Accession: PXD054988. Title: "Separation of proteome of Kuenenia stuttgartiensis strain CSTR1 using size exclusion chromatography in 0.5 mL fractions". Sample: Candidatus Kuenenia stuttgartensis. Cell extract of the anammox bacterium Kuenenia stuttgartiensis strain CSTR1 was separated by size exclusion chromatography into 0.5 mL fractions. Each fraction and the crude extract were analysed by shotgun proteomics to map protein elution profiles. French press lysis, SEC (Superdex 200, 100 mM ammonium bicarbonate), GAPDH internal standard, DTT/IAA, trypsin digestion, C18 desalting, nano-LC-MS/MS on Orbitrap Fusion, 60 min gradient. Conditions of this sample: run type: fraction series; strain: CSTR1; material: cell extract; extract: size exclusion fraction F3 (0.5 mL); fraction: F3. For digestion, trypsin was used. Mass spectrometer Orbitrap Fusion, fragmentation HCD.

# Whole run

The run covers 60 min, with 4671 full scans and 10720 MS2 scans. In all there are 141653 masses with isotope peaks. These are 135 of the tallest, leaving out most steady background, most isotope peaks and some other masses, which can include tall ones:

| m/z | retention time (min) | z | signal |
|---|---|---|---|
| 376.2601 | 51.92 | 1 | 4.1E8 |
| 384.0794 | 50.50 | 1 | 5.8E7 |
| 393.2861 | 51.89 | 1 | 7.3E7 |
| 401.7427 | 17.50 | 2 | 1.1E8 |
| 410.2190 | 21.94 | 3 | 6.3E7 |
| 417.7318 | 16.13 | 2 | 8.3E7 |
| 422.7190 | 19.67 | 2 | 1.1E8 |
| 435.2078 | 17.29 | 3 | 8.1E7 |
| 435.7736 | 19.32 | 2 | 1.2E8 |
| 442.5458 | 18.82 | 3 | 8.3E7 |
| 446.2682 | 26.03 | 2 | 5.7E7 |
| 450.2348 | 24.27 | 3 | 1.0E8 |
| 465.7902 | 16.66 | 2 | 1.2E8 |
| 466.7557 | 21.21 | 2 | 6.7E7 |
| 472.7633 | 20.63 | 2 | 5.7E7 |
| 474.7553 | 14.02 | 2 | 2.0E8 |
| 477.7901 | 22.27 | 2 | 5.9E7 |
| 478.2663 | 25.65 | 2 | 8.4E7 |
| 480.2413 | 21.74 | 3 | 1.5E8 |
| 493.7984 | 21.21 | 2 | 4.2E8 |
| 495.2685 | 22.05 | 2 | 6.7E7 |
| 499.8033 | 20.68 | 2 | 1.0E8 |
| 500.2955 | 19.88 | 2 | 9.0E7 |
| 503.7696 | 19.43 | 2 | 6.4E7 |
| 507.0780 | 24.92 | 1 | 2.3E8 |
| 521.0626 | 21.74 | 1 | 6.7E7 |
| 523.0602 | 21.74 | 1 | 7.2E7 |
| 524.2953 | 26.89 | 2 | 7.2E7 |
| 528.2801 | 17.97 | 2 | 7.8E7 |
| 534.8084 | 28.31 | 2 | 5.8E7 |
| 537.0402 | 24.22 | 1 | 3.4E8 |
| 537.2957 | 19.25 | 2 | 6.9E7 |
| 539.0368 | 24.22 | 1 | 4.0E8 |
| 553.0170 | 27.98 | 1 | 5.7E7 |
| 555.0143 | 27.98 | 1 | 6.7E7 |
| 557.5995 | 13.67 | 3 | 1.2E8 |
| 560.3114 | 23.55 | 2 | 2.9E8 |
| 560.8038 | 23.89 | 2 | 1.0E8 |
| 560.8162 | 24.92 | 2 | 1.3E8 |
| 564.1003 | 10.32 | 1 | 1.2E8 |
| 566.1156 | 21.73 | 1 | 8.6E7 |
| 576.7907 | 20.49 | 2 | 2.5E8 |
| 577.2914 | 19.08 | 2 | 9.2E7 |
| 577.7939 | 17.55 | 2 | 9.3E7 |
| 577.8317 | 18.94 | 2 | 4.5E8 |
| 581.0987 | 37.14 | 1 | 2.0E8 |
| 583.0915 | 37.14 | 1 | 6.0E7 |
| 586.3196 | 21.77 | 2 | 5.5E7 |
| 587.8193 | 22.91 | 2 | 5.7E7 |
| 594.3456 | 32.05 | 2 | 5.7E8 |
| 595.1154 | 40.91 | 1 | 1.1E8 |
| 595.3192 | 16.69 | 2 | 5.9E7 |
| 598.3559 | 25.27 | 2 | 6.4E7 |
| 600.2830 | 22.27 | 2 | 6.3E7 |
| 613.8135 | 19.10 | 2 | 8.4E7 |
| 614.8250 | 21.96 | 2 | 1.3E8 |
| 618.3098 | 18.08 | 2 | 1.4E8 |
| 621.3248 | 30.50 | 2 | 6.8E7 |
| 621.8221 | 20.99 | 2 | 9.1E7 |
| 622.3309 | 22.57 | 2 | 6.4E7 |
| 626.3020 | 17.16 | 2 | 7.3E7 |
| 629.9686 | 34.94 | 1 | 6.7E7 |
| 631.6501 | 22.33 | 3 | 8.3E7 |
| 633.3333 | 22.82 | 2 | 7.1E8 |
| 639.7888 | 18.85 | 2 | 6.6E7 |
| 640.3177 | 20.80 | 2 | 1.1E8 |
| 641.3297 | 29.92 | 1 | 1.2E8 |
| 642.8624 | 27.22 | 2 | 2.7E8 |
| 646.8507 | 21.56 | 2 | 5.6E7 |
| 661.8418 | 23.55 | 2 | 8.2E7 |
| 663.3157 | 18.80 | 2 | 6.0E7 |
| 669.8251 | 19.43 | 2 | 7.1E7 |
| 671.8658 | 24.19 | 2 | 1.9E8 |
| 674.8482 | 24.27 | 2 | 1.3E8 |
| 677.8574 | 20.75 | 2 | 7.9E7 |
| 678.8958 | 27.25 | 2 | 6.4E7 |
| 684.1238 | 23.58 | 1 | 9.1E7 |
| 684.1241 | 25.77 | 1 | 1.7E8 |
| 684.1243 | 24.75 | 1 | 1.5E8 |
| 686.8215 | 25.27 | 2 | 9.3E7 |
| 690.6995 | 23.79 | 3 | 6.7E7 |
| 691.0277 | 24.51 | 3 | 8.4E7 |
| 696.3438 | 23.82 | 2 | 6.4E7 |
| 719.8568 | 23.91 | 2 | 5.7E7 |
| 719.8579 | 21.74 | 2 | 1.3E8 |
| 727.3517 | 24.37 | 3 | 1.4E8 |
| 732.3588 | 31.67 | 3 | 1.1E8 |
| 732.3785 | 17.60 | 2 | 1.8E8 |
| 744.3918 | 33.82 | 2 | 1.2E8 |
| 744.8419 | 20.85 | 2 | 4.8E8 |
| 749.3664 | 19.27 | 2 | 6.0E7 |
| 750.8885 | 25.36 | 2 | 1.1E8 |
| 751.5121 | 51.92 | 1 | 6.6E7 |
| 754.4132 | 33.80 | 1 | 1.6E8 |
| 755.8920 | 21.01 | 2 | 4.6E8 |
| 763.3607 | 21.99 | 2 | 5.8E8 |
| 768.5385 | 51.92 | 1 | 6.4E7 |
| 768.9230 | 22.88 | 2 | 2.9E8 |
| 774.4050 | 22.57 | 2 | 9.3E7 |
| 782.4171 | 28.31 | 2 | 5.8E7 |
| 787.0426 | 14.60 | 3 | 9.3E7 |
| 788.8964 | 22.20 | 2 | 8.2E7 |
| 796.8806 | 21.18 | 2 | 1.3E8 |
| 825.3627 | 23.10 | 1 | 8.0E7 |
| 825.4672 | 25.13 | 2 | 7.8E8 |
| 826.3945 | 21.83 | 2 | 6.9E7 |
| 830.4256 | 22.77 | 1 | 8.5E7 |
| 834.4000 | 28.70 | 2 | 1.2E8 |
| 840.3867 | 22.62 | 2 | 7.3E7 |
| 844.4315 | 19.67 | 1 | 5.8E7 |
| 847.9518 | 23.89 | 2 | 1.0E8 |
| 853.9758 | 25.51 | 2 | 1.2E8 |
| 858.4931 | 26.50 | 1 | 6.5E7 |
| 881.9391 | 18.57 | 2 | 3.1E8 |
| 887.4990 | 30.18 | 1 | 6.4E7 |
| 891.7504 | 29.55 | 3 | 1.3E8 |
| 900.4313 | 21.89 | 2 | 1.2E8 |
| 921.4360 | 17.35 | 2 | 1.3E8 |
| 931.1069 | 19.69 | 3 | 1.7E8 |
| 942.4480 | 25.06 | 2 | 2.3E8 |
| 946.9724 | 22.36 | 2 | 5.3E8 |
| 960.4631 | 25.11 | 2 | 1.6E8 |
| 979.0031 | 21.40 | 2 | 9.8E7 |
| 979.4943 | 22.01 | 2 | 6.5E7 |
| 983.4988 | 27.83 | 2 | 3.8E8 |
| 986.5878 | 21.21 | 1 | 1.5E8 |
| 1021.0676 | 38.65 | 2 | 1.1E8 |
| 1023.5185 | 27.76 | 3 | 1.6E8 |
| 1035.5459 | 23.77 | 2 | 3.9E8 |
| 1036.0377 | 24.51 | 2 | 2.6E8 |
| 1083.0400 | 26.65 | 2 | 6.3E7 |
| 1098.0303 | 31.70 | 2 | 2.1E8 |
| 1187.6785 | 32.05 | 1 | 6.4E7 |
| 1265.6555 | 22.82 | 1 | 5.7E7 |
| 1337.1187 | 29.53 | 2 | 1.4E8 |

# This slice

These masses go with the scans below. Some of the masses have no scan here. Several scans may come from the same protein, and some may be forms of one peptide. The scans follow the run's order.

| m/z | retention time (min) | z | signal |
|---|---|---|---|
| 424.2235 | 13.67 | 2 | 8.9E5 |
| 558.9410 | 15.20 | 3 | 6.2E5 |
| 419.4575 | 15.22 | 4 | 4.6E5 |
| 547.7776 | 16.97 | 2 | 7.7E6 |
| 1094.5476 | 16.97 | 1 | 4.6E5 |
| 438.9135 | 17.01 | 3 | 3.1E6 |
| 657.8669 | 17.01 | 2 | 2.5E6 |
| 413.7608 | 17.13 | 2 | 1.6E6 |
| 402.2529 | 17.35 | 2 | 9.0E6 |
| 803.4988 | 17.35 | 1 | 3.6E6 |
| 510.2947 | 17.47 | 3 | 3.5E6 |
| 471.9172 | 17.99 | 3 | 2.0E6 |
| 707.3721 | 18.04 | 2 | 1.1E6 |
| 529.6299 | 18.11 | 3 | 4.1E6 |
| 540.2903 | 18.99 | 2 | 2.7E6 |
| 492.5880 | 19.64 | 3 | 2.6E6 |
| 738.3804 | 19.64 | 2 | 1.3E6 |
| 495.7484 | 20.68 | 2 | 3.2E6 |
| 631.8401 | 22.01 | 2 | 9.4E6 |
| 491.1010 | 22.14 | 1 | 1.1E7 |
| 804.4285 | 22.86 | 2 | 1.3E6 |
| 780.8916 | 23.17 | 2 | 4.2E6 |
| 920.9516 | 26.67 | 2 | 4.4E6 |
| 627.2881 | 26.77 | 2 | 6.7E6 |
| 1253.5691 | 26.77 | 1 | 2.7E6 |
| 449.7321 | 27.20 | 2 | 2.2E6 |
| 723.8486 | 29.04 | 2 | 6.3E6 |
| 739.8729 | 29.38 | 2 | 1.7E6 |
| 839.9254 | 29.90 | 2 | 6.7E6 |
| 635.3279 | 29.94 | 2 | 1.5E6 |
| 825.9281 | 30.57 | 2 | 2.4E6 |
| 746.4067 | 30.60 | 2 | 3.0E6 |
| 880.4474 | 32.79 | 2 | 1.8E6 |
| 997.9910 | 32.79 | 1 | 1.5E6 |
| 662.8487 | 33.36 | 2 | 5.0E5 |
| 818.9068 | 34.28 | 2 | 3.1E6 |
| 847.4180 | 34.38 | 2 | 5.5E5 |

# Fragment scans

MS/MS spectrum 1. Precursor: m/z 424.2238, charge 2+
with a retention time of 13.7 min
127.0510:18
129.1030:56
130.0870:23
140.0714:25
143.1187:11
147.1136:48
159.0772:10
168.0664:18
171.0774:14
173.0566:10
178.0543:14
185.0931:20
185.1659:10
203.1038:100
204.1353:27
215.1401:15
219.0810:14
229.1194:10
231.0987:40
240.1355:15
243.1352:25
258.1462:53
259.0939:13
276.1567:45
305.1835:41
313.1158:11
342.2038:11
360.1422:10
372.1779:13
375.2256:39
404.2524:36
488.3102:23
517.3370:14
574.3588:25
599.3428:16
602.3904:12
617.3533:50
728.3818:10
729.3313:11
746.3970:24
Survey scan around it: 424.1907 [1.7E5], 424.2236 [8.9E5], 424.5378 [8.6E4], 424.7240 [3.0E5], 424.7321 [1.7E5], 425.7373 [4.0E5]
Peptide call: TEELVEK
Match confidence: 99%
Interpreted peaks: 129.1030: y1-18 | 130.0870: y1-17 | 147.1136: y1 | 203.1038: a2 | 215.1401: EL-28 internal | 229.1194: VE internal | 231.0987: b2 | 243.1352: EL internal | 258.1462: y2-18 | 259.0939: EE internal | 276.1567: y2 | 342.2038: ELV internal | 360.1422: b3 | 372.1779: EEL internal | 375.2256: y3 | 488.3102: y4 | 599.3428: y5-18 | 617.3533: y5 | 728.3818: y6-18 | 746.3970: y6

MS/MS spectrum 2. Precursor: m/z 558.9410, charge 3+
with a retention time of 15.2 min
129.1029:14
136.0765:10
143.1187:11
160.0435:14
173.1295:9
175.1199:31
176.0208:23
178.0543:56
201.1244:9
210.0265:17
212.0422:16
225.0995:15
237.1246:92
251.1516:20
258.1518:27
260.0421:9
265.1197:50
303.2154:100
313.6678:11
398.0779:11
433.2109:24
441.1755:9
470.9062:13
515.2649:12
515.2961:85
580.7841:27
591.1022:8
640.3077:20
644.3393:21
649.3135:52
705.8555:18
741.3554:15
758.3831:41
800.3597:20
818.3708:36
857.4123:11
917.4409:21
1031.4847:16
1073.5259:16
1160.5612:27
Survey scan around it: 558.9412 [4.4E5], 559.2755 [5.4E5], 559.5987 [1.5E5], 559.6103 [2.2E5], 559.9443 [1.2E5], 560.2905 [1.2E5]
Peptide call: TYIHSSEVNEPDKR
Match confidence: 99%
Interpreted peaks: 136.0765: Imm-Y | 175.1199: y1 | 225.0995: HS internal | 237.1246: a2 | 251.1516: IH internal | 258.1518: y4^2+ | 265.1197: b2 | 303.2154: y2 | 313.6678: y5-18^2+ | 433.2109: y11^3+ | 441.1755: HSSE internal | 470.9062: y12^3+ | 515.2649: b4 | 515.2961: y4 | 580.7841: y10^2+ | 640.3077: y11-18^2+ | 644.3393: y5 | 649.3135: y11^2+ | 705.8555: y12^2+ | 741.3554: y6-17 | 758.3831: y6 | 800.3597: b7-18 | 818.3708: b7 | 917.4409: b8 | 1031.4847: b9 | 1073.5259: y9 | 1160.5612: y10

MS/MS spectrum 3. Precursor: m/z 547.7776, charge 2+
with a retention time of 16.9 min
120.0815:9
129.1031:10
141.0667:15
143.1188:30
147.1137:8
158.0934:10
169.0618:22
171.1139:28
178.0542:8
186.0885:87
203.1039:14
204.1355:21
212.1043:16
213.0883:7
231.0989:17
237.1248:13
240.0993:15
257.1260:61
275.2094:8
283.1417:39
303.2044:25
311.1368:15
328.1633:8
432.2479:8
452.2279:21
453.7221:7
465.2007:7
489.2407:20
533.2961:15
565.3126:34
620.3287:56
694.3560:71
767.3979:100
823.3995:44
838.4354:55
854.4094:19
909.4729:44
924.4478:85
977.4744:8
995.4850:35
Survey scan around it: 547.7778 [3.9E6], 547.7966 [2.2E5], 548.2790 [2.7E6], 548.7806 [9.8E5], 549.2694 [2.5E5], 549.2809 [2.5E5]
Peptide call: VATEEINYR
Match confidence: 99%
Interpreted peaks: 143.1188: a2 | 158.0934: y1-17 | 171.1139: b2 | 452.2279: y3 | 453.7221: y7-18^2+ | 489.2407: y8-18^2+ | 565.3126: y4 | 694.3560: y5 | 823.3995: y6 | 924.4478: y7 | 977.4744: y8-18 | 995.4850: y8

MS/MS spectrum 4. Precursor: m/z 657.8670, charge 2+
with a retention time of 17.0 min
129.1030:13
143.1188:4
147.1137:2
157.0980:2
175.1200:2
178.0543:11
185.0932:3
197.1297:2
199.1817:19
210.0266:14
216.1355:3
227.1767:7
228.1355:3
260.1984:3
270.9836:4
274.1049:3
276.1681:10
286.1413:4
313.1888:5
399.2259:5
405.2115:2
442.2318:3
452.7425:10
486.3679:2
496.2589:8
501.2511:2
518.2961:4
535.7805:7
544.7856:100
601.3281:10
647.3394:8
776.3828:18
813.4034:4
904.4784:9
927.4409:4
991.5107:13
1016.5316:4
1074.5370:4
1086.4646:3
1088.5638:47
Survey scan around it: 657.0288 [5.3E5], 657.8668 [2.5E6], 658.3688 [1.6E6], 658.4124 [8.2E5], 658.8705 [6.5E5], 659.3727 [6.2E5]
Peptide call: ILPSKEEIETR
Match confidence: 99%
Interpreted peaks: 157.0980: PS-28 internal | 175.1200: y1 | 185.0932: PS internal | 199.1817: a2 | 216.1355: SK internal | 227.1767: b2 | 276.1681: y2 | 313.1888: PSK internal | 399.2259: b7^2+ | 405.2115: y3 | 442.2318: PSKE internal | 452.7425: y7^2+ | 496.2589: y8^2+ | 518.2961: y4 | 535.7805: y9-18^2+ | 544.7856: y9^2+ | 601.3281: y10^2+ | 647.3394: y5 | 776.3828: y6 | 904.4784: y7 | 991.5107: y8 | 1088.5638: y9

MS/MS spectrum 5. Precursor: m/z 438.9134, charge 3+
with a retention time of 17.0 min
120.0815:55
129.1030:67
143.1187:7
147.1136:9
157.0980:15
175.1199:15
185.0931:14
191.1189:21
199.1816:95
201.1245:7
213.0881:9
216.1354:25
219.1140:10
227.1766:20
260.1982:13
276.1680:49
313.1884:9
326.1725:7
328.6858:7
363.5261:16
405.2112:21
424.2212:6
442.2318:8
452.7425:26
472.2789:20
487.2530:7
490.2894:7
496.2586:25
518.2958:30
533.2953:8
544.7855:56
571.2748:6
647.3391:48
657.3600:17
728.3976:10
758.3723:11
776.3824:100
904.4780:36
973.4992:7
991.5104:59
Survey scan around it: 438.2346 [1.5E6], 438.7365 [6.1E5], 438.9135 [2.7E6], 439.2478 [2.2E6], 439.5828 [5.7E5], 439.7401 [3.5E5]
The same neutral mass as scan 4, at another charge and at about the same time. Shared peaks include scan 4's y4, y5, y6, y7, y7^2+, y8, y8^2+ and y9^2+.
Peptide call: ILPSKEEIETR
Match confidence: 99%
Interpreted peaks: 157.0980: PS-28 internal | 175.1199: y1 | 185.0931: PS internal | 199.1816: a2 | 216.1354: SK internal | 227.1766: b2 | 276.1680: y2 | 313.1884: PSK internal | 363.5261: y9^3+ | 405.2112: y3 | 442.2318: PSKE internal | 452.7425: y7^2+ | 487.2530: y8-18^2+ | 496.2586: y8^2+ | 518.2958: y4 | 544.7855: y9^2+ | 571.2748: PSKEE internal | 647.3391: y5 | 758.3723: y6-18 | 776.3824: y6 | 904.4780: y7 | 973.4992: y8-18 | 991.5104: y8

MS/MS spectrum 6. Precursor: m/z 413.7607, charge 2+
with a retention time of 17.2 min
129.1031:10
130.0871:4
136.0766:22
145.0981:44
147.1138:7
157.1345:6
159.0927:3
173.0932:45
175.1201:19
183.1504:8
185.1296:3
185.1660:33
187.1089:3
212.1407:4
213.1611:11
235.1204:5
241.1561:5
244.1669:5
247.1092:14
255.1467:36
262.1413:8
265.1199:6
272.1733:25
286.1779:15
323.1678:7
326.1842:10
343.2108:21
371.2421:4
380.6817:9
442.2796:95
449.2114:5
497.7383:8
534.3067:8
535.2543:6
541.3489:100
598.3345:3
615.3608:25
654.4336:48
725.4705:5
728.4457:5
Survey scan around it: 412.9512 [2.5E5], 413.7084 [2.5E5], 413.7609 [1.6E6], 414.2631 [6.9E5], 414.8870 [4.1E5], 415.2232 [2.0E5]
Peptide call: TAIVVAPR
Match confidence: 99%
Interpreted peaks: 145.0981: a2 | 157.1345: AI-28 internal | 173.0932: b2 | 175.1201: y1 | 185.1296: AI internal | 185.1660: IV-28 internal | 213.1611: IV internal | 255.1467: y2-17 | 272.1733: y2 | 286.1779: b3 | 326.1842: y3-17 | 343.2108: y3 | 442.2796: y4 | 541.3489: y5 | 654.4336: y6 | 725.4705: y7

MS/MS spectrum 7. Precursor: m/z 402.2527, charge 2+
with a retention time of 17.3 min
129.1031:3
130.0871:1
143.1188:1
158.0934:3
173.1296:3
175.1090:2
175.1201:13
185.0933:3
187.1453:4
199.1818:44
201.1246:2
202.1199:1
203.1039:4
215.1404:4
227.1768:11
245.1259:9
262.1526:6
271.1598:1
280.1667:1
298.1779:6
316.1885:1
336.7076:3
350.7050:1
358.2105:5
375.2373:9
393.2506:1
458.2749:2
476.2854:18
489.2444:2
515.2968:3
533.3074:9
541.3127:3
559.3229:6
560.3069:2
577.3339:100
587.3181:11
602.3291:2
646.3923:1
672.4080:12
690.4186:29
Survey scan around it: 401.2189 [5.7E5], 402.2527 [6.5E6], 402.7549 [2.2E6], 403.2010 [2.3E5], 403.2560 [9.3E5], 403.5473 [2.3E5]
Peptide call: ILTTISR
Match confidence: 99%
Interpreted peaks: 158.0934: y1-17 | 173.1296: IS-28 internal | 175.1090: TT-28 internal | 175.1201: y1 | 185.0933: TT-18 internal | 187.1453: LT-28 internal | 199.1818: a2 | 201.1246: IS internal | 203.1039: TT internal | 215.1404: LT internal | 227.1768: b2 | 245.1259: y2-17 | 262.1526: y2 | 280.1667: y5-18^2+ | 298.1779: LTT-18 internal | 316.1885: LTT internal | 336.7076: y6-18^2+ | 358.2105: y3-17 | 375.2373: y3 | 393.2506: prec-18^2+ | 458.2749: y4-18 | 476.2854: y4 | 559.3229: y5-18 | 560.3069: y5-17 | 577.3339: y5 | 672.4080: y6-18 | 690.4186: y6

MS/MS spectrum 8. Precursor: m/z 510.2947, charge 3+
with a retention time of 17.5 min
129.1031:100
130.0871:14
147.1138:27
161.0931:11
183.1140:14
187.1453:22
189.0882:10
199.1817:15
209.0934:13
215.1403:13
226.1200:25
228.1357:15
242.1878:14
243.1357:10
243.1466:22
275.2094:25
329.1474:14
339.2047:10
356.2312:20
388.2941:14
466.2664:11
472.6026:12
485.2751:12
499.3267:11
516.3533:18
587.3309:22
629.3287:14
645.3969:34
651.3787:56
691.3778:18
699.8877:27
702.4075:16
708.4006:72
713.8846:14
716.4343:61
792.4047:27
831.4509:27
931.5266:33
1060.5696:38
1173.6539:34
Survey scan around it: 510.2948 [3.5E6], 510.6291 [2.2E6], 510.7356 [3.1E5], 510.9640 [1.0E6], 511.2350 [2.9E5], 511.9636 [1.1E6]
Peptide call: QVVEGVKSGDKAAIK
Match confidence: 85%
Interpreted peaks: 129.1031: y1-18 | 130.0871: y1-17 | 147.1138: y1 | 228.1357: b2 | 242.1878: y2-18 | 645.3969: y6 | 651.3787: y13^2+

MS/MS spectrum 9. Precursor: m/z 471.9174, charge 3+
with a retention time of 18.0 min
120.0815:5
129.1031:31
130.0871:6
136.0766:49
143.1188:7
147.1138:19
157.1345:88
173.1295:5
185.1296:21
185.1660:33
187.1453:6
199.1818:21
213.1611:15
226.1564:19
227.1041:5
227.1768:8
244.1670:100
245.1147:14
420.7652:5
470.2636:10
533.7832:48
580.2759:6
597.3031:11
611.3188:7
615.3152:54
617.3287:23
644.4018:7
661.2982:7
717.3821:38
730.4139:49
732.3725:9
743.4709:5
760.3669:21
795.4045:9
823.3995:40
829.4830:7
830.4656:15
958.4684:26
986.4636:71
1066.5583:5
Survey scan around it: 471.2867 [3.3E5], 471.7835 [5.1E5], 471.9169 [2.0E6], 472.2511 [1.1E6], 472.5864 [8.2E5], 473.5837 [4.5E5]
Peptide call: AIYPDREVPEPK
Match confidence: 90%
Interpreted peaks: 129.1031: y1-18 | 130.0871: y1-17 | 136.0766: Imm-Y | 147.1138: y1 | 157.1345: a2 | 185.1296: b2 | 226.1564: y2-18 | 227.1041: PE internal | 244.1670: y2 | 470.2636: y4 | 533.7832: y9^2+ | 597.3031: PDREV internal | 615.3152: y10^2+ | 1066.5583: y9

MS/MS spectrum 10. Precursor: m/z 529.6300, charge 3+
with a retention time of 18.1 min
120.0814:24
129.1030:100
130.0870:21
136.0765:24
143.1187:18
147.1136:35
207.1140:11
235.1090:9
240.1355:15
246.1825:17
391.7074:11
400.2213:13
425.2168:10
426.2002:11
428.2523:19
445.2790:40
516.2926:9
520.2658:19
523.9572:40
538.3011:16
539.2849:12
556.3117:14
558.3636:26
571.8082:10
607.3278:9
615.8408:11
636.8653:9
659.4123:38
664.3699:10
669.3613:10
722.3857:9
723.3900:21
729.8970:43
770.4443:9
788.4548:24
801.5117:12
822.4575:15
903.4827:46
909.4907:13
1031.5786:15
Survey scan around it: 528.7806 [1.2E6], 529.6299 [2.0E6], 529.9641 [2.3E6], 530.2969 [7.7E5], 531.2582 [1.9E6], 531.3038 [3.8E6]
Peptide call: KGEIQKDETLAQVK
Match confidence: 99%
Interpreted peaks: 129.1030: y1-18 | 130.0870: y1-17 | 147.1136: y1 | 246.1825: y2 | 391.7074: b7-17^2+ | 400.2213: b7^2+ | 428.2523: b4 | 445.2790: y4 | 516.2926: y9^2+ | 523.9572: prec-17^3+ | 538.3011: b5-18 | 539.2849: b5-17 | 556.3117: b5 | 558.3636: y5 | 571.8082: b10^2+ | 607.3278: b11^2+ | 636.8653: y11^2+ | 659.4123: y6 | 729.8970: y13^2+ | 770.4443: y7-18 | 788.4548: y7 | 903.4827: y8 | 1031.5786: y9

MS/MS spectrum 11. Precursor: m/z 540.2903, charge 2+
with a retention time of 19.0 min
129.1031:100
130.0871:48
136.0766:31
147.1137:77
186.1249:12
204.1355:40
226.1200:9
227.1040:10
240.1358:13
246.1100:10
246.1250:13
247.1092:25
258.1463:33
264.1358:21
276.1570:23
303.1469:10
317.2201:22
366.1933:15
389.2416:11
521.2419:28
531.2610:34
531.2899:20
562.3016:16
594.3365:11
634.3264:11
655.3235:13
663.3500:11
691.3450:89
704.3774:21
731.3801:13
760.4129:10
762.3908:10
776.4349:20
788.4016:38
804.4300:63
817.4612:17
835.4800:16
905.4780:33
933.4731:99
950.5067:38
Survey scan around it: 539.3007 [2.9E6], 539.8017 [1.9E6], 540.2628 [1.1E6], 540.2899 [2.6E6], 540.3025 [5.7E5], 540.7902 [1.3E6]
Peptide call: YRLEELEK
Match confidence: 99%
Interpreted peaks: 129.1031: y1-18 | 130.0871: y1-17 | 136.0766: Imm-Y | 147.1137: y1 | 258.1463: y2-18 | 276.1570: y2 | 303.1469: b2-17 | 389.2416: y3 | 531.2899: prec-18^2+ | 562.3016: b4 | 663.3500: a5 | 691.3450: b5 | 760.4129: y6 | 776.4349: a6 | 804.4300: b6 | 905.4780: a7 | 933.4731: b7

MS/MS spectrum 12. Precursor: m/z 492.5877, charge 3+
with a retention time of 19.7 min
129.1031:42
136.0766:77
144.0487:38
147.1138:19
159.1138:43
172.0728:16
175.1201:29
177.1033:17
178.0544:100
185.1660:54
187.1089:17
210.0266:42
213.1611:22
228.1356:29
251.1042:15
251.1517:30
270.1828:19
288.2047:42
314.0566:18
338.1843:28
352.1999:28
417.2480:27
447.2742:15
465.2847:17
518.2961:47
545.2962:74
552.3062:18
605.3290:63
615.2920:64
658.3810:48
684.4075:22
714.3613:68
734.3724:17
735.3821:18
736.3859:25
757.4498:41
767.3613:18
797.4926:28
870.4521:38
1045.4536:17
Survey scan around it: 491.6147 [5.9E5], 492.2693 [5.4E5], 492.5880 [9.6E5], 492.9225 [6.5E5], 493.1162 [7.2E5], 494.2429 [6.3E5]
Peptide call: LHTLYNESTEIR
Match confidence: 99%
Interpreted peaks: 136.0766: Imm-Y | 175.1201: y1 | 251.1517: b2 | 288.2047: y2 | 352.1999: b3 | 417.2480: y3 | 447.2742: b4-18 | 465.2847: b4 | 518.2961: y4 | 605.3290: y5 | 734.3724: y6

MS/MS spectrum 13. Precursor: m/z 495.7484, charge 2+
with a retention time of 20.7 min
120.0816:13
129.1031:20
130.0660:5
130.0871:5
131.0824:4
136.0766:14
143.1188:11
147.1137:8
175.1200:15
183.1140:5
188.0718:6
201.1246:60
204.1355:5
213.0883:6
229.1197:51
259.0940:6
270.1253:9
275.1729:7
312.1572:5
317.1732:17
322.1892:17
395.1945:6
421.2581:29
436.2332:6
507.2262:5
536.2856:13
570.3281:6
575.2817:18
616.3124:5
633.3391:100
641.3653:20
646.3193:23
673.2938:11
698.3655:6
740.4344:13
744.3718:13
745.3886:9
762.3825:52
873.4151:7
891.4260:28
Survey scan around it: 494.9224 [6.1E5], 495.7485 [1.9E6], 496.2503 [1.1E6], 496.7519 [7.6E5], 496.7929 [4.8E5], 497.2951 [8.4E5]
Peptide call: VEEPDVFR
Match confidence: 99%
Interpreted peaks: 120.0816: Imm-F | 175.1200: y1 | 201.1246: a2 | 213.0883: PD internal | 229.1197: b2 | 259.0940: EE internal | 312.1572: PDV internal | 317.1732: y5^2+ | 322.1892: y2 | 421.2581: y3 | 536.2856: y4 | 616.3124: y5-17 | 633.3391: y5 | 744.3718: y6-18 | 762.3825: y6 | 873.4151: y7-18 | 891.4260: y7

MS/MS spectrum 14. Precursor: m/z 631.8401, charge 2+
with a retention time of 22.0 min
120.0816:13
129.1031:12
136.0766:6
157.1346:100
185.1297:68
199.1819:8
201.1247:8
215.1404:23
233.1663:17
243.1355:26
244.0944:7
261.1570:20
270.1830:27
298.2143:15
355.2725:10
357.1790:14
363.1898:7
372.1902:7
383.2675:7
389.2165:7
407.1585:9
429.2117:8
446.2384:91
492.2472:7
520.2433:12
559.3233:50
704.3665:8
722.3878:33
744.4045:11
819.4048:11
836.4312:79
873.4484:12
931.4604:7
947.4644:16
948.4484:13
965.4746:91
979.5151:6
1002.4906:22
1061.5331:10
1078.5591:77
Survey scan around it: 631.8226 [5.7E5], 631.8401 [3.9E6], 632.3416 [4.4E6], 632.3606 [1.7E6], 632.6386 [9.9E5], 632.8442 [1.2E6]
Peptide call: AIIENYIGQNK
Match confidence: 99%
Interpreted peaks: 129.1031: y1-18 | 136.0766: Imm-Y | 157.1346: a2 | 185.1297: b2 | 215.1404: IE-28 internal | 243.1355: IE internal | 244.0944: EN internal | 261.1570: y2 | 298.2143: b3 | 357.1790: IEN internal | 372.1902: y3-17 | 389.2165: y3 | 407.1585: ENY internal | 429.2117: y4-17 | 446.2384: y4 | 520.2433: IENY internal | 559.3233: y5 | 704.3665: b6 | 722.3878: y6 | 819.4048: y7-17 | 836.4312: y7 | 947.4644: y8-18 | 948.4484: y8-17 | 965.4746: y8 | 1061.5331: y9-17 | 1078.5591: y9

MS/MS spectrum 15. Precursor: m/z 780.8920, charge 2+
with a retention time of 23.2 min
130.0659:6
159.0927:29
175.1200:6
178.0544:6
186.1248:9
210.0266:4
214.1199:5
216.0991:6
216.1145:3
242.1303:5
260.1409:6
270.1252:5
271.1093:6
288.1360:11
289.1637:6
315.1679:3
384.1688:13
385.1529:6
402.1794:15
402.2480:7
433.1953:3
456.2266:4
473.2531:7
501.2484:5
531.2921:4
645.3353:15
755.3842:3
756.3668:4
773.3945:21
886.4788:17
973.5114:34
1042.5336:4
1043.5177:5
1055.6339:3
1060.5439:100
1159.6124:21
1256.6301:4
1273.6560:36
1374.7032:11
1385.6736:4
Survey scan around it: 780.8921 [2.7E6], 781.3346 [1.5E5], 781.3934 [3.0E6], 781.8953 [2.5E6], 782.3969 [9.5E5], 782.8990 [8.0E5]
Peptide call: WTNVSSLQNEINR
Match confidence: 99%
Interpreted peaks: 159.0927: Imm-W | 175.1200: y1 | 186.1248: NV-28 internal | 214.1199: NV internal | 216.0991: TN internal | 260.1409: a2 | 270.1252: b2-18 | 288.1360: b2 | 289.1637: y2 | 315.1679: TNV internal | 384.1688: b3-18 | 385.1529: b3-17 | 402.1794: b3 | 402.2480: y3 | 473.2531: a4 | 501.2484: b4 | 531.2921: y4 | 645.3353: y5 | 755.3842: y6-18 | 756.3668: y6-17 | 773.3945: y6 | 886.4788: y7 | 973.5114: y8 | 1042.5336: y9-18 | 1043.5177: y9-17 | 1060.5439: y9 | 1159.6124: y10 | 1256.6301: y11-17 | 1273.6560: y11 | 1374.7032: y12

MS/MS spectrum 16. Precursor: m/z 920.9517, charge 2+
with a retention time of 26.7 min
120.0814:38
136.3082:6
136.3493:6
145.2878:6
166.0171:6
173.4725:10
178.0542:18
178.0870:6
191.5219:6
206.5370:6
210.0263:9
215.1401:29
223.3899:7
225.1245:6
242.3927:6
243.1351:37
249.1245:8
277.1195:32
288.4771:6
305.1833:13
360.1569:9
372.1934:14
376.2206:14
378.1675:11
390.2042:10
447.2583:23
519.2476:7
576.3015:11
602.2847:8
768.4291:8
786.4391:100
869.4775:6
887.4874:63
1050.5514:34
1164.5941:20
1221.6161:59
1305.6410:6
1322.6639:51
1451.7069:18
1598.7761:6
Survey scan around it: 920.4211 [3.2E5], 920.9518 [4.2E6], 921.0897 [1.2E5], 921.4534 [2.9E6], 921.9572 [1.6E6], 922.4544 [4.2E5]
Peptide call: ELFETGNYTPLEAAGTK
Match confidence: 99%
Interpreted peaks: 120.0814: Imm-F | 215.1401: a2 | 225.1245: b2-18 | 243.1351: b2 | 249.1245: FE-28 internal | 277.1195: FE internal | 305.1833: y3 | 360.1569: FET-18 internal | 372.1934: b3-18 | 376.2206: y4 | 378.1675: FET internal | 390.2042: b3 | 447.2583: y5 | 519.2476: b4 | 576.3015: y6 | 602.2847: b5-18 | 768.4291: y8-18 | 786.4391: y8 | 869.4775: y9-18 | 887.4874: y9 | 1050.5514: y10 | 1164.5941: y11 | 1221.6161: y12 | 1305.6410: y13-17 | 1322.6639: y13 | 1451.7069: y14 | 1598.7761: y15

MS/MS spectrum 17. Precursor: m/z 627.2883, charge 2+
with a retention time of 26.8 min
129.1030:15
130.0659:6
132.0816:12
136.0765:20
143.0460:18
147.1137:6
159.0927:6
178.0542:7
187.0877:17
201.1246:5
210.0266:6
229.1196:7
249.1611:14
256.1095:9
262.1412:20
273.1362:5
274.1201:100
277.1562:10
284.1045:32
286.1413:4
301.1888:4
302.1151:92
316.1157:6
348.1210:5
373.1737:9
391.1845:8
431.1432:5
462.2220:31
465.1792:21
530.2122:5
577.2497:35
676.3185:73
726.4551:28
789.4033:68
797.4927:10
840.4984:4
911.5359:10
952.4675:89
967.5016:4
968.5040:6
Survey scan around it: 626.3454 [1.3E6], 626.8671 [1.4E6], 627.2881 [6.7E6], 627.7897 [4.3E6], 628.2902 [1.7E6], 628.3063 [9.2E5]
Peptide call: DWYIVDAEDK
Match confidence: 99%
Interpreted peaks: 129.1030: y1-18 | 136.0765: Imm-Y | 147.1137: y1 | 159.0927: Imm-W | 249.1611: YI-28 internal | 262.1412: y2 | 274.1201: a2 | 277.1562: YI internal | 284.1045: b2-18 | 286.1413: VDA internal | 302.1151: b2 | 316.1157: DAE internal | 373.1737: y3-18 | 391.1845: y3 | 431.1432: DAED internal | 462.2220: y4 | 465.1792: b3 | 577.2497: y5 | 676.3185: y6 | 789.4033: y7 | 952.4675: y8

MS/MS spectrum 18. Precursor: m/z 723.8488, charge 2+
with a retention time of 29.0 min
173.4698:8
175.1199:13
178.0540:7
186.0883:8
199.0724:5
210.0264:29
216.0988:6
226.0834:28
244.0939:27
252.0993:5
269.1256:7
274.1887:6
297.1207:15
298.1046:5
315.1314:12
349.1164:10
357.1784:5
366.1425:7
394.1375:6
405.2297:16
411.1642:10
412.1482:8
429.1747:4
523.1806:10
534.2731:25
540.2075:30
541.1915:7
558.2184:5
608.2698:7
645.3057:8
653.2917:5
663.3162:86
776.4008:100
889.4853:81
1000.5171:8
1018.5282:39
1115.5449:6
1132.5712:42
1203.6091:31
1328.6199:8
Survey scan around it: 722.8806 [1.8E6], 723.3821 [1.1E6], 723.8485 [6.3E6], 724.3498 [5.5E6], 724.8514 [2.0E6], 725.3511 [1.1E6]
Peptide call: ENANELIEEMVR
Match confidence: 99%
Interpreted peaks: 175.1199: y1 | 186.0883: NA internal | 216.0988: a2 | 226.0834: b2-18 | 244.0939: b2 | 274.1887: y2 | 297.1207: b3-18 | 298.1046: b3-17 | 315.1314: b3 | 357.1784: NEL internal | 405.2297: y3 | 411.1642: b4-18 | 412.1482: b4-17 | 429.1747: b4 | 534.2731: y4 | 540.2075: b5-18 | 541.1915: b5-17 | 558.2184: b5 | 645.3057: y5-18 | 653.2917: b6-18 | 663.3162: y5 | 776.4008: y6 | 889.4853: y7 | 1000.5171: y8-18 | 1018.5282: y8 | 1115.5449: y9-17 | 1132.5712: y9 | 1203.6091: y10

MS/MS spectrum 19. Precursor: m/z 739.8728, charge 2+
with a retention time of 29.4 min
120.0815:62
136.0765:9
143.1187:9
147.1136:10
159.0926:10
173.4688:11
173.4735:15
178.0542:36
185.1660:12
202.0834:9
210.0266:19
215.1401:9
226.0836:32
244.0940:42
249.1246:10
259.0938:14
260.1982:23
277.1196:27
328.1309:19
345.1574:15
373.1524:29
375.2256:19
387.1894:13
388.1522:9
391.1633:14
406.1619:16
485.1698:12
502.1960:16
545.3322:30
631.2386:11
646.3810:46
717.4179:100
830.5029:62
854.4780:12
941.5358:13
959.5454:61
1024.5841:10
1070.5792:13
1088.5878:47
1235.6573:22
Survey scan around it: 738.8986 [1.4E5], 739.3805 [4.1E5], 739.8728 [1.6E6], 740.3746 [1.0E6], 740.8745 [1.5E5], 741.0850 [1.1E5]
Peptide call: ENFEEIATGLDLK
Match confidence: 99%
Interpreted peaks: 120.0815: Imm-F | 147.1136: y1 | 226.0836: b2-18 | 244.0940: b2 | 249.1246: FE-28 internal | 259.0938: EE internal | 260.1982: y2 | 277.1196: FE internal | 373.1524: b3-18 | 375.2256: y3 | 387.1894: TGLD internal | 388.1522: FEE-18 internal | 391.1633: b3 | 406.1619: FEE internal | 502.1960: b4-18 | 545.3322: y5 | 631.2386: b5-18 | 646.3810: y6 | 717.4179: y7 | 830.5029: y8 | 941.5358: y9-18 | 959.5454: y9 | 1070.5792: y10-18 | 1088.5878: y10 | 1235.6573: y11

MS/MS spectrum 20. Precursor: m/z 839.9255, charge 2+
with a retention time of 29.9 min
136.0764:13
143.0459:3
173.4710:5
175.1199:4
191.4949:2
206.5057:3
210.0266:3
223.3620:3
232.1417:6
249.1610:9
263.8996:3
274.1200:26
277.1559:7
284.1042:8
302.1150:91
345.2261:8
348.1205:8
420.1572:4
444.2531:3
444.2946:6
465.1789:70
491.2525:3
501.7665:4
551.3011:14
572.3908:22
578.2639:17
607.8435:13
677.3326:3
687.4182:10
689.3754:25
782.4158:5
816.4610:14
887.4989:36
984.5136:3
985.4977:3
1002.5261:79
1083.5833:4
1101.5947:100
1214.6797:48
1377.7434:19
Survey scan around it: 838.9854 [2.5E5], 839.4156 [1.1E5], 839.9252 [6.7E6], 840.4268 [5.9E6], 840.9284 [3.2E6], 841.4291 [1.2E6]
Compared with scan 17, this peptide measures about 425.27 Da heavier. The peaks in common include scan 17's b2 and b3. Shifted by that mass: scan 17's y1 to 572.3908 (y5 here), y2 to 687.4182 (y6 here), y3 to 816.4610 (y7 here), y4 to 887.4989 (y8 here), y5 to 1002.5261 (y9 here).
Peptide call: DWYIVDAEDKVLGR
Match confidence: 99%
Interpreted peaks: 136.0764: Imm-Y | 175.1199: y1 | 232.1417: y2 | 249.1610: YI-28 internal | 274.1200: a2 | 277.1559: YI internal | 284.1042: b2-18 | 302.1150: b2 | 345.2261: y3 | 444.2531: y8^2+ | 444.2946: y4 | 465.1789: b3 | 491.2525: YIVD internal | 501.7665: y9^2+ | 551.3011: y10^2+ | 572.3908: y5 | 578.2639: b4 | 607.8435: y11^2+ | 677.3326: b5 | 687.4182: y6 | 689.3754: y12^2+ | 782.4158: y13^2+ | 816.4610: y7 | 887.4989: y8 | 984.5136: y9-18 | 985.4977: y9-17 | 1002.5261: y9 | 1083.5833: y10-18 | 1101.5947: y10 | 1214.6797: y11 | 1377.7434: y12

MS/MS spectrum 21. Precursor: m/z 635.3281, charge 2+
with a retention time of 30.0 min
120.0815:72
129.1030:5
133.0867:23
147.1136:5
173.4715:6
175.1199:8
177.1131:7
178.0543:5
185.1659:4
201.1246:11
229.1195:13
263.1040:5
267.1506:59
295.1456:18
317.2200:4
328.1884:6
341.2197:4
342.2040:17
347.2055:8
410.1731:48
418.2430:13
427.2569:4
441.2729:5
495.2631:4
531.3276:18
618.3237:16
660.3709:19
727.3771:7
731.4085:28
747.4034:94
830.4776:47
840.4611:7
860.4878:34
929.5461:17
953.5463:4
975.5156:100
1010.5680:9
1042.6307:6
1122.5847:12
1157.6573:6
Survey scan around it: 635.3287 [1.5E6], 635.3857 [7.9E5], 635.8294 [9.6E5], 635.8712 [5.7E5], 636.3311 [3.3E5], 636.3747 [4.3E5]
Peptide call: FFDISELAATR
Match confidence: 99%
Interpreted peaks: 120.0815: Imm-F | 175.1199: y1 | 201.1246: IS internal | 263.1040: FD internal | 267.1506: a2 | 295.1456: b2 | 347.2055: y3 | 410.1731: b3 | 418.2430: y4 | 531.3276: y5 | 660.3709: y6 | 747.4034: y7 | 860.4878: y8 | 975.5156: y9 | 1122.5847: y10
Probable second peptide in the scan: IDLVVLSNELR, charge 2, m/z 635.87; its peaks: 229.1195: b2 | 342.2040: b3 | 441.2729: b4 | 618.3237: y5 | 731.4085: y6 | 830.4776: y7 | 929.5461: y8 | 1042.6307: y9 | 1157.6573: y10

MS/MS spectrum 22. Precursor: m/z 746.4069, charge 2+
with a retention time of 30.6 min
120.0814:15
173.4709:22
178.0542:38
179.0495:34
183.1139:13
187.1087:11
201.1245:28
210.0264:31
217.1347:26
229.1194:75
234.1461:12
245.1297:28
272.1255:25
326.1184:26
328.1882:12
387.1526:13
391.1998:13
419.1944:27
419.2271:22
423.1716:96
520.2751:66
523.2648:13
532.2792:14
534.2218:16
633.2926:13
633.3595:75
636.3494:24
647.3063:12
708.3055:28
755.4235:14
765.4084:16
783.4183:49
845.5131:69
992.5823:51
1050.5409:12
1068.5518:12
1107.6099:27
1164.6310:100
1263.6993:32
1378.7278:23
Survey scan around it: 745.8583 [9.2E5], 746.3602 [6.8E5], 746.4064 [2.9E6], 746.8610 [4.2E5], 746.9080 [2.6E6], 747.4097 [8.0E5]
Peptide call: IDVGDFVIITNASK
Match confidence: 99%
Interpreted peaks: 120.0814: Imm-F | 201.1245: a2 | 229.1194: b2 | 234.1461: y2 | 272.1255: DVG internal | 328.1882: b3 | 387.1526: DVGD internal | 419.1944: VGDF internal | 419.2271: y4 | 520.2751: y5 | 633.3595: y6 | 647.3063: b6 | 845.5131: y8 | 992.5823: y9 | 1107.6099: y10 | 1164.6310: y11 | 1263.6993: y12 | 1378.7278: y13

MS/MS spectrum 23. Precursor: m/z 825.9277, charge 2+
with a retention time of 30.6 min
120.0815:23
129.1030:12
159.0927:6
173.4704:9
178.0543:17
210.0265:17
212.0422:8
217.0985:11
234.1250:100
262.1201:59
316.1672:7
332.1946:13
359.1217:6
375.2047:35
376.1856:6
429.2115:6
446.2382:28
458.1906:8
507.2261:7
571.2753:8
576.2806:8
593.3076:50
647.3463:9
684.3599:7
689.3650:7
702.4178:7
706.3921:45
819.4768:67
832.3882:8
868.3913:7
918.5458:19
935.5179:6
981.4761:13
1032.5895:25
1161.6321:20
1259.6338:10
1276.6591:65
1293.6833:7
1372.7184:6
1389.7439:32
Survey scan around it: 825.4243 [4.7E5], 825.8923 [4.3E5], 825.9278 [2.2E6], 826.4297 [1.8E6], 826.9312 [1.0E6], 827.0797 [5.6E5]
Peptide call: NFIDENVLLFNGQK
Match confidence: 99%
Interpreted peaks: 120.0815: Imm-F | 129.1030: y1-18 | 234.1250: a2 | 262.1201: b2 | 332.1946: y3 | 359.1217: DEN internal | 375.2047: b3 | 376.1856: FID internal | 429.2115: y4-17 | 446.2382: y4 | 458.1906: DENV internal | 576.2806: y5-17 | 593.3076: y5 | 689.3650: y6-17 | 706.3921: y6 | 819.4768: y7 | 832.3882: b7 | 918.5458: y8 | 1032.5895: y9 | 1161.6321: y10 | 1259.6338: y11-17 | 1276.6591: y11 | 1372.7184: y12-17 | 1389.7439: y12

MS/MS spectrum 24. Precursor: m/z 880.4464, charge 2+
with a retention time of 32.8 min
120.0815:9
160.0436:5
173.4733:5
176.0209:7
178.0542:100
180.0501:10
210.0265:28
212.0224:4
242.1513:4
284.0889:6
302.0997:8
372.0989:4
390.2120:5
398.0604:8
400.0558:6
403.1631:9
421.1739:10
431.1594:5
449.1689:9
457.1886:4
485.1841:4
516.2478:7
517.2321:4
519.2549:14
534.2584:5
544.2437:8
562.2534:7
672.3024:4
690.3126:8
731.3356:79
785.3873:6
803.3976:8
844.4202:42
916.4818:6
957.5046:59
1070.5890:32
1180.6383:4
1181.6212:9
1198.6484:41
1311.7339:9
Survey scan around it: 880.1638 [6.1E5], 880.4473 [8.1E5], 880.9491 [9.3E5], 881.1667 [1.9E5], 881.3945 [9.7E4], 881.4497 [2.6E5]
Peptide call: EGDFIQILLPDESQR
Match confidence: 99%
Interpreted peaks: 120.0815: Imm-F | 242.1513: IQ internal | 284.0889: b3-18 | 302.0997: b3 | 390.2120: y3 | 421.1739: a4 | 431.1594: b4-18 | 449.1689: b4 | 519.2549: y4 | 534.2584: a5 | 544.2437: b5-18 | 562.2534: b5 | 672.3024: b6-18 | 690.3126: b6 | 731.3356: y6 | 785.3873: b7-18 | 803.3976: b7 | 844.4202: y7 | 916.4818: b8 | 957.5046: y8 | 1070.5890: y9 | 1180.6383: y10-18 | 1181.6212: y10-17 | 1198.6484: y10 | 1311.7339: y11

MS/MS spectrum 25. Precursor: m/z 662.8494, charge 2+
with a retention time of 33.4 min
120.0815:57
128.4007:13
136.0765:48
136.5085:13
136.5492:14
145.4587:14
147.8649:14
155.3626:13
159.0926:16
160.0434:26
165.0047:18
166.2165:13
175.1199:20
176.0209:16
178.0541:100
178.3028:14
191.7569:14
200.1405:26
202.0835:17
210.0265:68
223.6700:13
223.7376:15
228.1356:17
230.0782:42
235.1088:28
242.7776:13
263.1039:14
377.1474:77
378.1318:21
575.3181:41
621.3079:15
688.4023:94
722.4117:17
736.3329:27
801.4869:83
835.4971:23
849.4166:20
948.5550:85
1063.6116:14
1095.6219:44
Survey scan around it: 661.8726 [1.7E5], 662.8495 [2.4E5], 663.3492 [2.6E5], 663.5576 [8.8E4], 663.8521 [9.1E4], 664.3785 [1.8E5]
Peptide call: NDFFILSELAR
Match confidence: 99%
Interpreted peaks: 120.0815: Imm-F | 175.1199: y1 | 202.0835: a2 | 230.0782: b2 | 235.1088: DF-28 internal | 263.1039: DF internal | 377.1474: b3 | 575.3181: y5 | 688.4023: y6 | 801.4869: y7 | 948.5550: y8 | 1095.6219: y9

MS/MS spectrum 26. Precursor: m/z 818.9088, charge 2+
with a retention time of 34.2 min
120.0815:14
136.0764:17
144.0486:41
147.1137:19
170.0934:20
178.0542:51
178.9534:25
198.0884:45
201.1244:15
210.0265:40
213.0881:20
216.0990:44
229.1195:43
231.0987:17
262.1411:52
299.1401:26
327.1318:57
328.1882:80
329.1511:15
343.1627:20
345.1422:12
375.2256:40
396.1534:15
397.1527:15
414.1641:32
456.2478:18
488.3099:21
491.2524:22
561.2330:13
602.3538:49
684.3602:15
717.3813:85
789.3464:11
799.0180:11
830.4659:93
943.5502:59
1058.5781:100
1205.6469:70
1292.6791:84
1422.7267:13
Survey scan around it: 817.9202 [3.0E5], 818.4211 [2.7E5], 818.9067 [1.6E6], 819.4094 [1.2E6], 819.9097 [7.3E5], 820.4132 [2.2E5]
Peptide call: GGTESFDLLDNLLDK
Match confidence: 99%
Interpreted peaks: 120.0815: Imm-F | 147.1137: y1 | 198.0884: b3-18 | 201.1244: DL-28 internal | 213.0881: TE-18 internal | 216.0990: b3 | 229.1195: DL internal | 231.0987: TE internal | 262.1411: y2 | 327.1318: b4-18 | 343.1627: LDN internal | 345.1422: b4 | 375.2256: y3 | 414.1641: b5-18 | 456.2478: LLDN internal | 488.3099: y4 | 561.2330: b6-18 | 602.3538: y5 | 717.3813: y6 | 789.3464: b8-18 | 830.4659: y7 | 943.5502: y8 | 1058.5781: y9 | 1205.6469: y10 | 1292.6791: y11

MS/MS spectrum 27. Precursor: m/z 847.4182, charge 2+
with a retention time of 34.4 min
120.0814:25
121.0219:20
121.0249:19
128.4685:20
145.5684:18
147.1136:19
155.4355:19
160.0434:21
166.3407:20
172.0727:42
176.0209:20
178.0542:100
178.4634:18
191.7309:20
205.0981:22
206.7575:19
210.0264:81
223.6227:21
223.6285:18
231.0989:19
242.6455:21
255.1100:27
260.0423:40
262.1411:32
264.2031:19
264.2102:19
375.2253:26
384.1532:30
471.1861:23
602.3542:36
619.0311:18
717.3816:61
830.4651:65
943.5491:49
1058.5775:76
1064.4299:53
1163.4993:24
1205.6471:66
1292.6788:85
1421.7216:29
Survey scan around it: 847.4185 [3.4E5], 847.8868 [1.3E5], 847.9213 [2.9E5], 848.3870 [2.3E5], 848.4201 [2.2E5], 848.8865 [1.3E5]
Relative to scan 26, the neutral mass is about 57.02 Da heavier. Recurring here: that scan's y3, y5, y6, y7, y8, y9, y10 and y11.
Peptide call: (+57.02)-GGTESFDLLDNLLDK
Match confidence: 55%
Interpreted peaks: 120.0814: Imm-F | 147.1136: y1 | 172.0727: b2 | 231.0989: TE internal | 255.1100: b3-18 | 262.1411: y2 | 375.2253: y3 | 384.1532: b4-18 | 471.1861: b5-18 | 602.3542: y5 | 717.3816: y6 | 830.4651: y7 | 943.5491: y8 | 1058.5775: y9 | 1205.6471: y10 | 1292.6788: y11 | 1421.7216: y12

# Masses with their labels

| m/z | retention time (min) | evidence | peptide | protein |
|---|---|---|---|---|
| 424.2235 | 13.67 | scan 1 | TEELVEK | Poly(Hydroxyalcanoate) granule associated protein (Phasin) (Q1Q4I8) |
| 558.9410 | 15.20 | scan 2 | TYIHSSEVNEPDKR | treY |
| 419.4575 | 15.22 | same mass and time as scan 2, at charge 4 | TYIHSSEVNEPDKR | treY |
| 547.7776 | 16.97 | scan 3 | VATEEINYR | treY |
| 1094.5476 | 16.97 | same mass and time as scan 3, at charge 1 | VATEEINYR | treY |
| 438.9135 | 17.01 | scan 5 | ILPSKEEIETR | Poly(Hydroxyalcanoate) granule associated protein (Phasin) (Q1Q4I8) |
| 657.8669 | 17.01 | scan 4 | ILPSKEEIETR | Poly(Hydroxyalcanoate) granule associated protein (Phasin) (Q1Q4I8) |
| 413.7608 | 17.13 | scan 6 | TAIVVAPR | treY |
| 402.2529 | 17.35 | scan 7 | ILTTISR | rplM |
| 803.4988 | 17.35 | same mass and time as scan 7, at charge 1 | ILTTISR | rplM |
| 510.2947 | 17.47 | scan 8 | QVVEGVKSGDKAAIK | Hemerythrin HHE cation binding domain protein (Q1Q7N9) |
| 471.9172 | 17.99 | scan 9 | AIYPDREVPEPK | Hemerythrin HHE cation binding domain protein (Q1Q7N9) |
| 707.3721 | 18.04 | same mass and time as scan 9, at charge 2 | AIYPDREVPEPK | Hemerythrin HHE cation binding domain protein (Q1Q7N9) |
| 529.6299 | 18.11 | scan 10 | KGEIQKDETLAQVK | Poly(Hydroxyalcanoate) granule associated protein (Phasin) (Q1Q4I8) |
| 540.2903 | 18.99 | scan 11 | YRLEELEK | treY |
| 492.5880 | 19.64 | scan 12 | LHTLYNESTEIR | treY |
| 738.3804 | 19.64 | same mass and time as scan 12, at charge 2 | LHTLYNESTEIR | treY |
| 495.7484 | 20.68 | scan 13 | VEEPDVFR | treY |
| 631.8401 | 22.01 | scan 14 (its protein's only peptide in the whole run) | AIIENYIGQNK | Putative membrane protein (Q1Q682) (rests on one peptide) |
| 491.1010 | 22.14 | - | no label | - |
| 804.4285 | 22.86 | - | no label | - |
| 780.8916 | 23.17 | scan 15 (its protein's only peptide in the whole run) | WTNVSSLQNEINR | Strongly similar to small heat shock protein (A0A2C9CKA3) (rests on one peptide) |
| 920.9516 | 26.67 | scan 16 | ELFETGNYTPLEAAGTK | treY |
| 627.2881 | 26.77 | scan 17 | DWYIVDAEDK | rplM |
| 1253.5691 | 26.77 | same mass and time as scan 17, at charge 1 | DWYIVDAEDK | rplM |
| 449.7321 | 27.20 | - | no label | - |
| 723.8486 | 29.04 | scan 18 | ENANELIEEMVR | Poly(Hydroxyalcanoate) granule associated protein (Phasin) (Q1Q4I8) |
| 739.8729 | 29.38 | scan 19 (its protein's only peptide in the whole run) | ENFEEIATGLDLK | Mechanosensitive ion channel (A0A2C9CG07) (rests on one peptide) |
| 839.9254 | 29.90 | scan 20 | DWYIVDAEDKVLGR | rplM |
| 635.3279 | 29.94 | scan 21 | FFDISELAATR | treY |
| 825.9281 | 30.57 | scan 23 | NFIDENVLLFNGQK | treY |
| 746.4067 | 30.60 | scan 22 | IDVGDFVIITNASK | rplM |
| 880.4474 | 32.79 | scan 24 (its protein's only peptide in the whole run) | EGDFIQILLPDESQR | ilvC (rests on one peptide) |
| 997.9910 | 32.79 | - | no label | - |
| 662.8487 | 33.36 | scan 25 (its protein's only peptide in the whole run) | NDFFILSELAR | cysteine desulfurase (A0A6G7GT36) (rests on one peptide) |
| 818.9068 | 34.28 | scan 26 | GGTESFDLLDNLLDK | treY |
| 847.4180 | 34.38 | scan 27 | (+57.02)-GGTESFDLLDNLLDK (uncertain) | treY, if the peptide is right |

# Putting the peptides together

- Scans 1, 4, 5, 10 and 18: 4 peptides of Poly(Hydroxyalcanoate) granule associated protein (Phasin) (KsCSTR_33050, Q1Q4I8, Kuenenia stuttgartiensis). These scans cover residues 22-47 and 53-70 of its 103 residues.
- Scans 2, 3, 6, 11, 12, 13, 16, 21, 23 and 26: 10 peptides of Malto-oligosyltrehalose synthase (treY, Q1Q1C4, Kuenenia stuttgartiensis). These scans cover residues 191-198, 245-285, 295-303, 305-323, 529-542, 889-905 and 920-927 of its 1000 residues. Scan 27 may belong here too.
- Scans 7, 17, 20 and 22: 4 peptides of Large ribosomal subunit protein uL13 (rplM, Q1Q7L6, Kuenenia stuttgartiensis). These scans cover residues 14-34 and 48-61 of its 144 residues.
- Scans 8 and 9: 2 peptides of Hemerythrin HHE cation binding domain protein (KsCSTR_40340, Q1Q7N9, Kuenenia stuttgartiensis). These scans cover residues 64-75 and 178-192 of its 265 residues.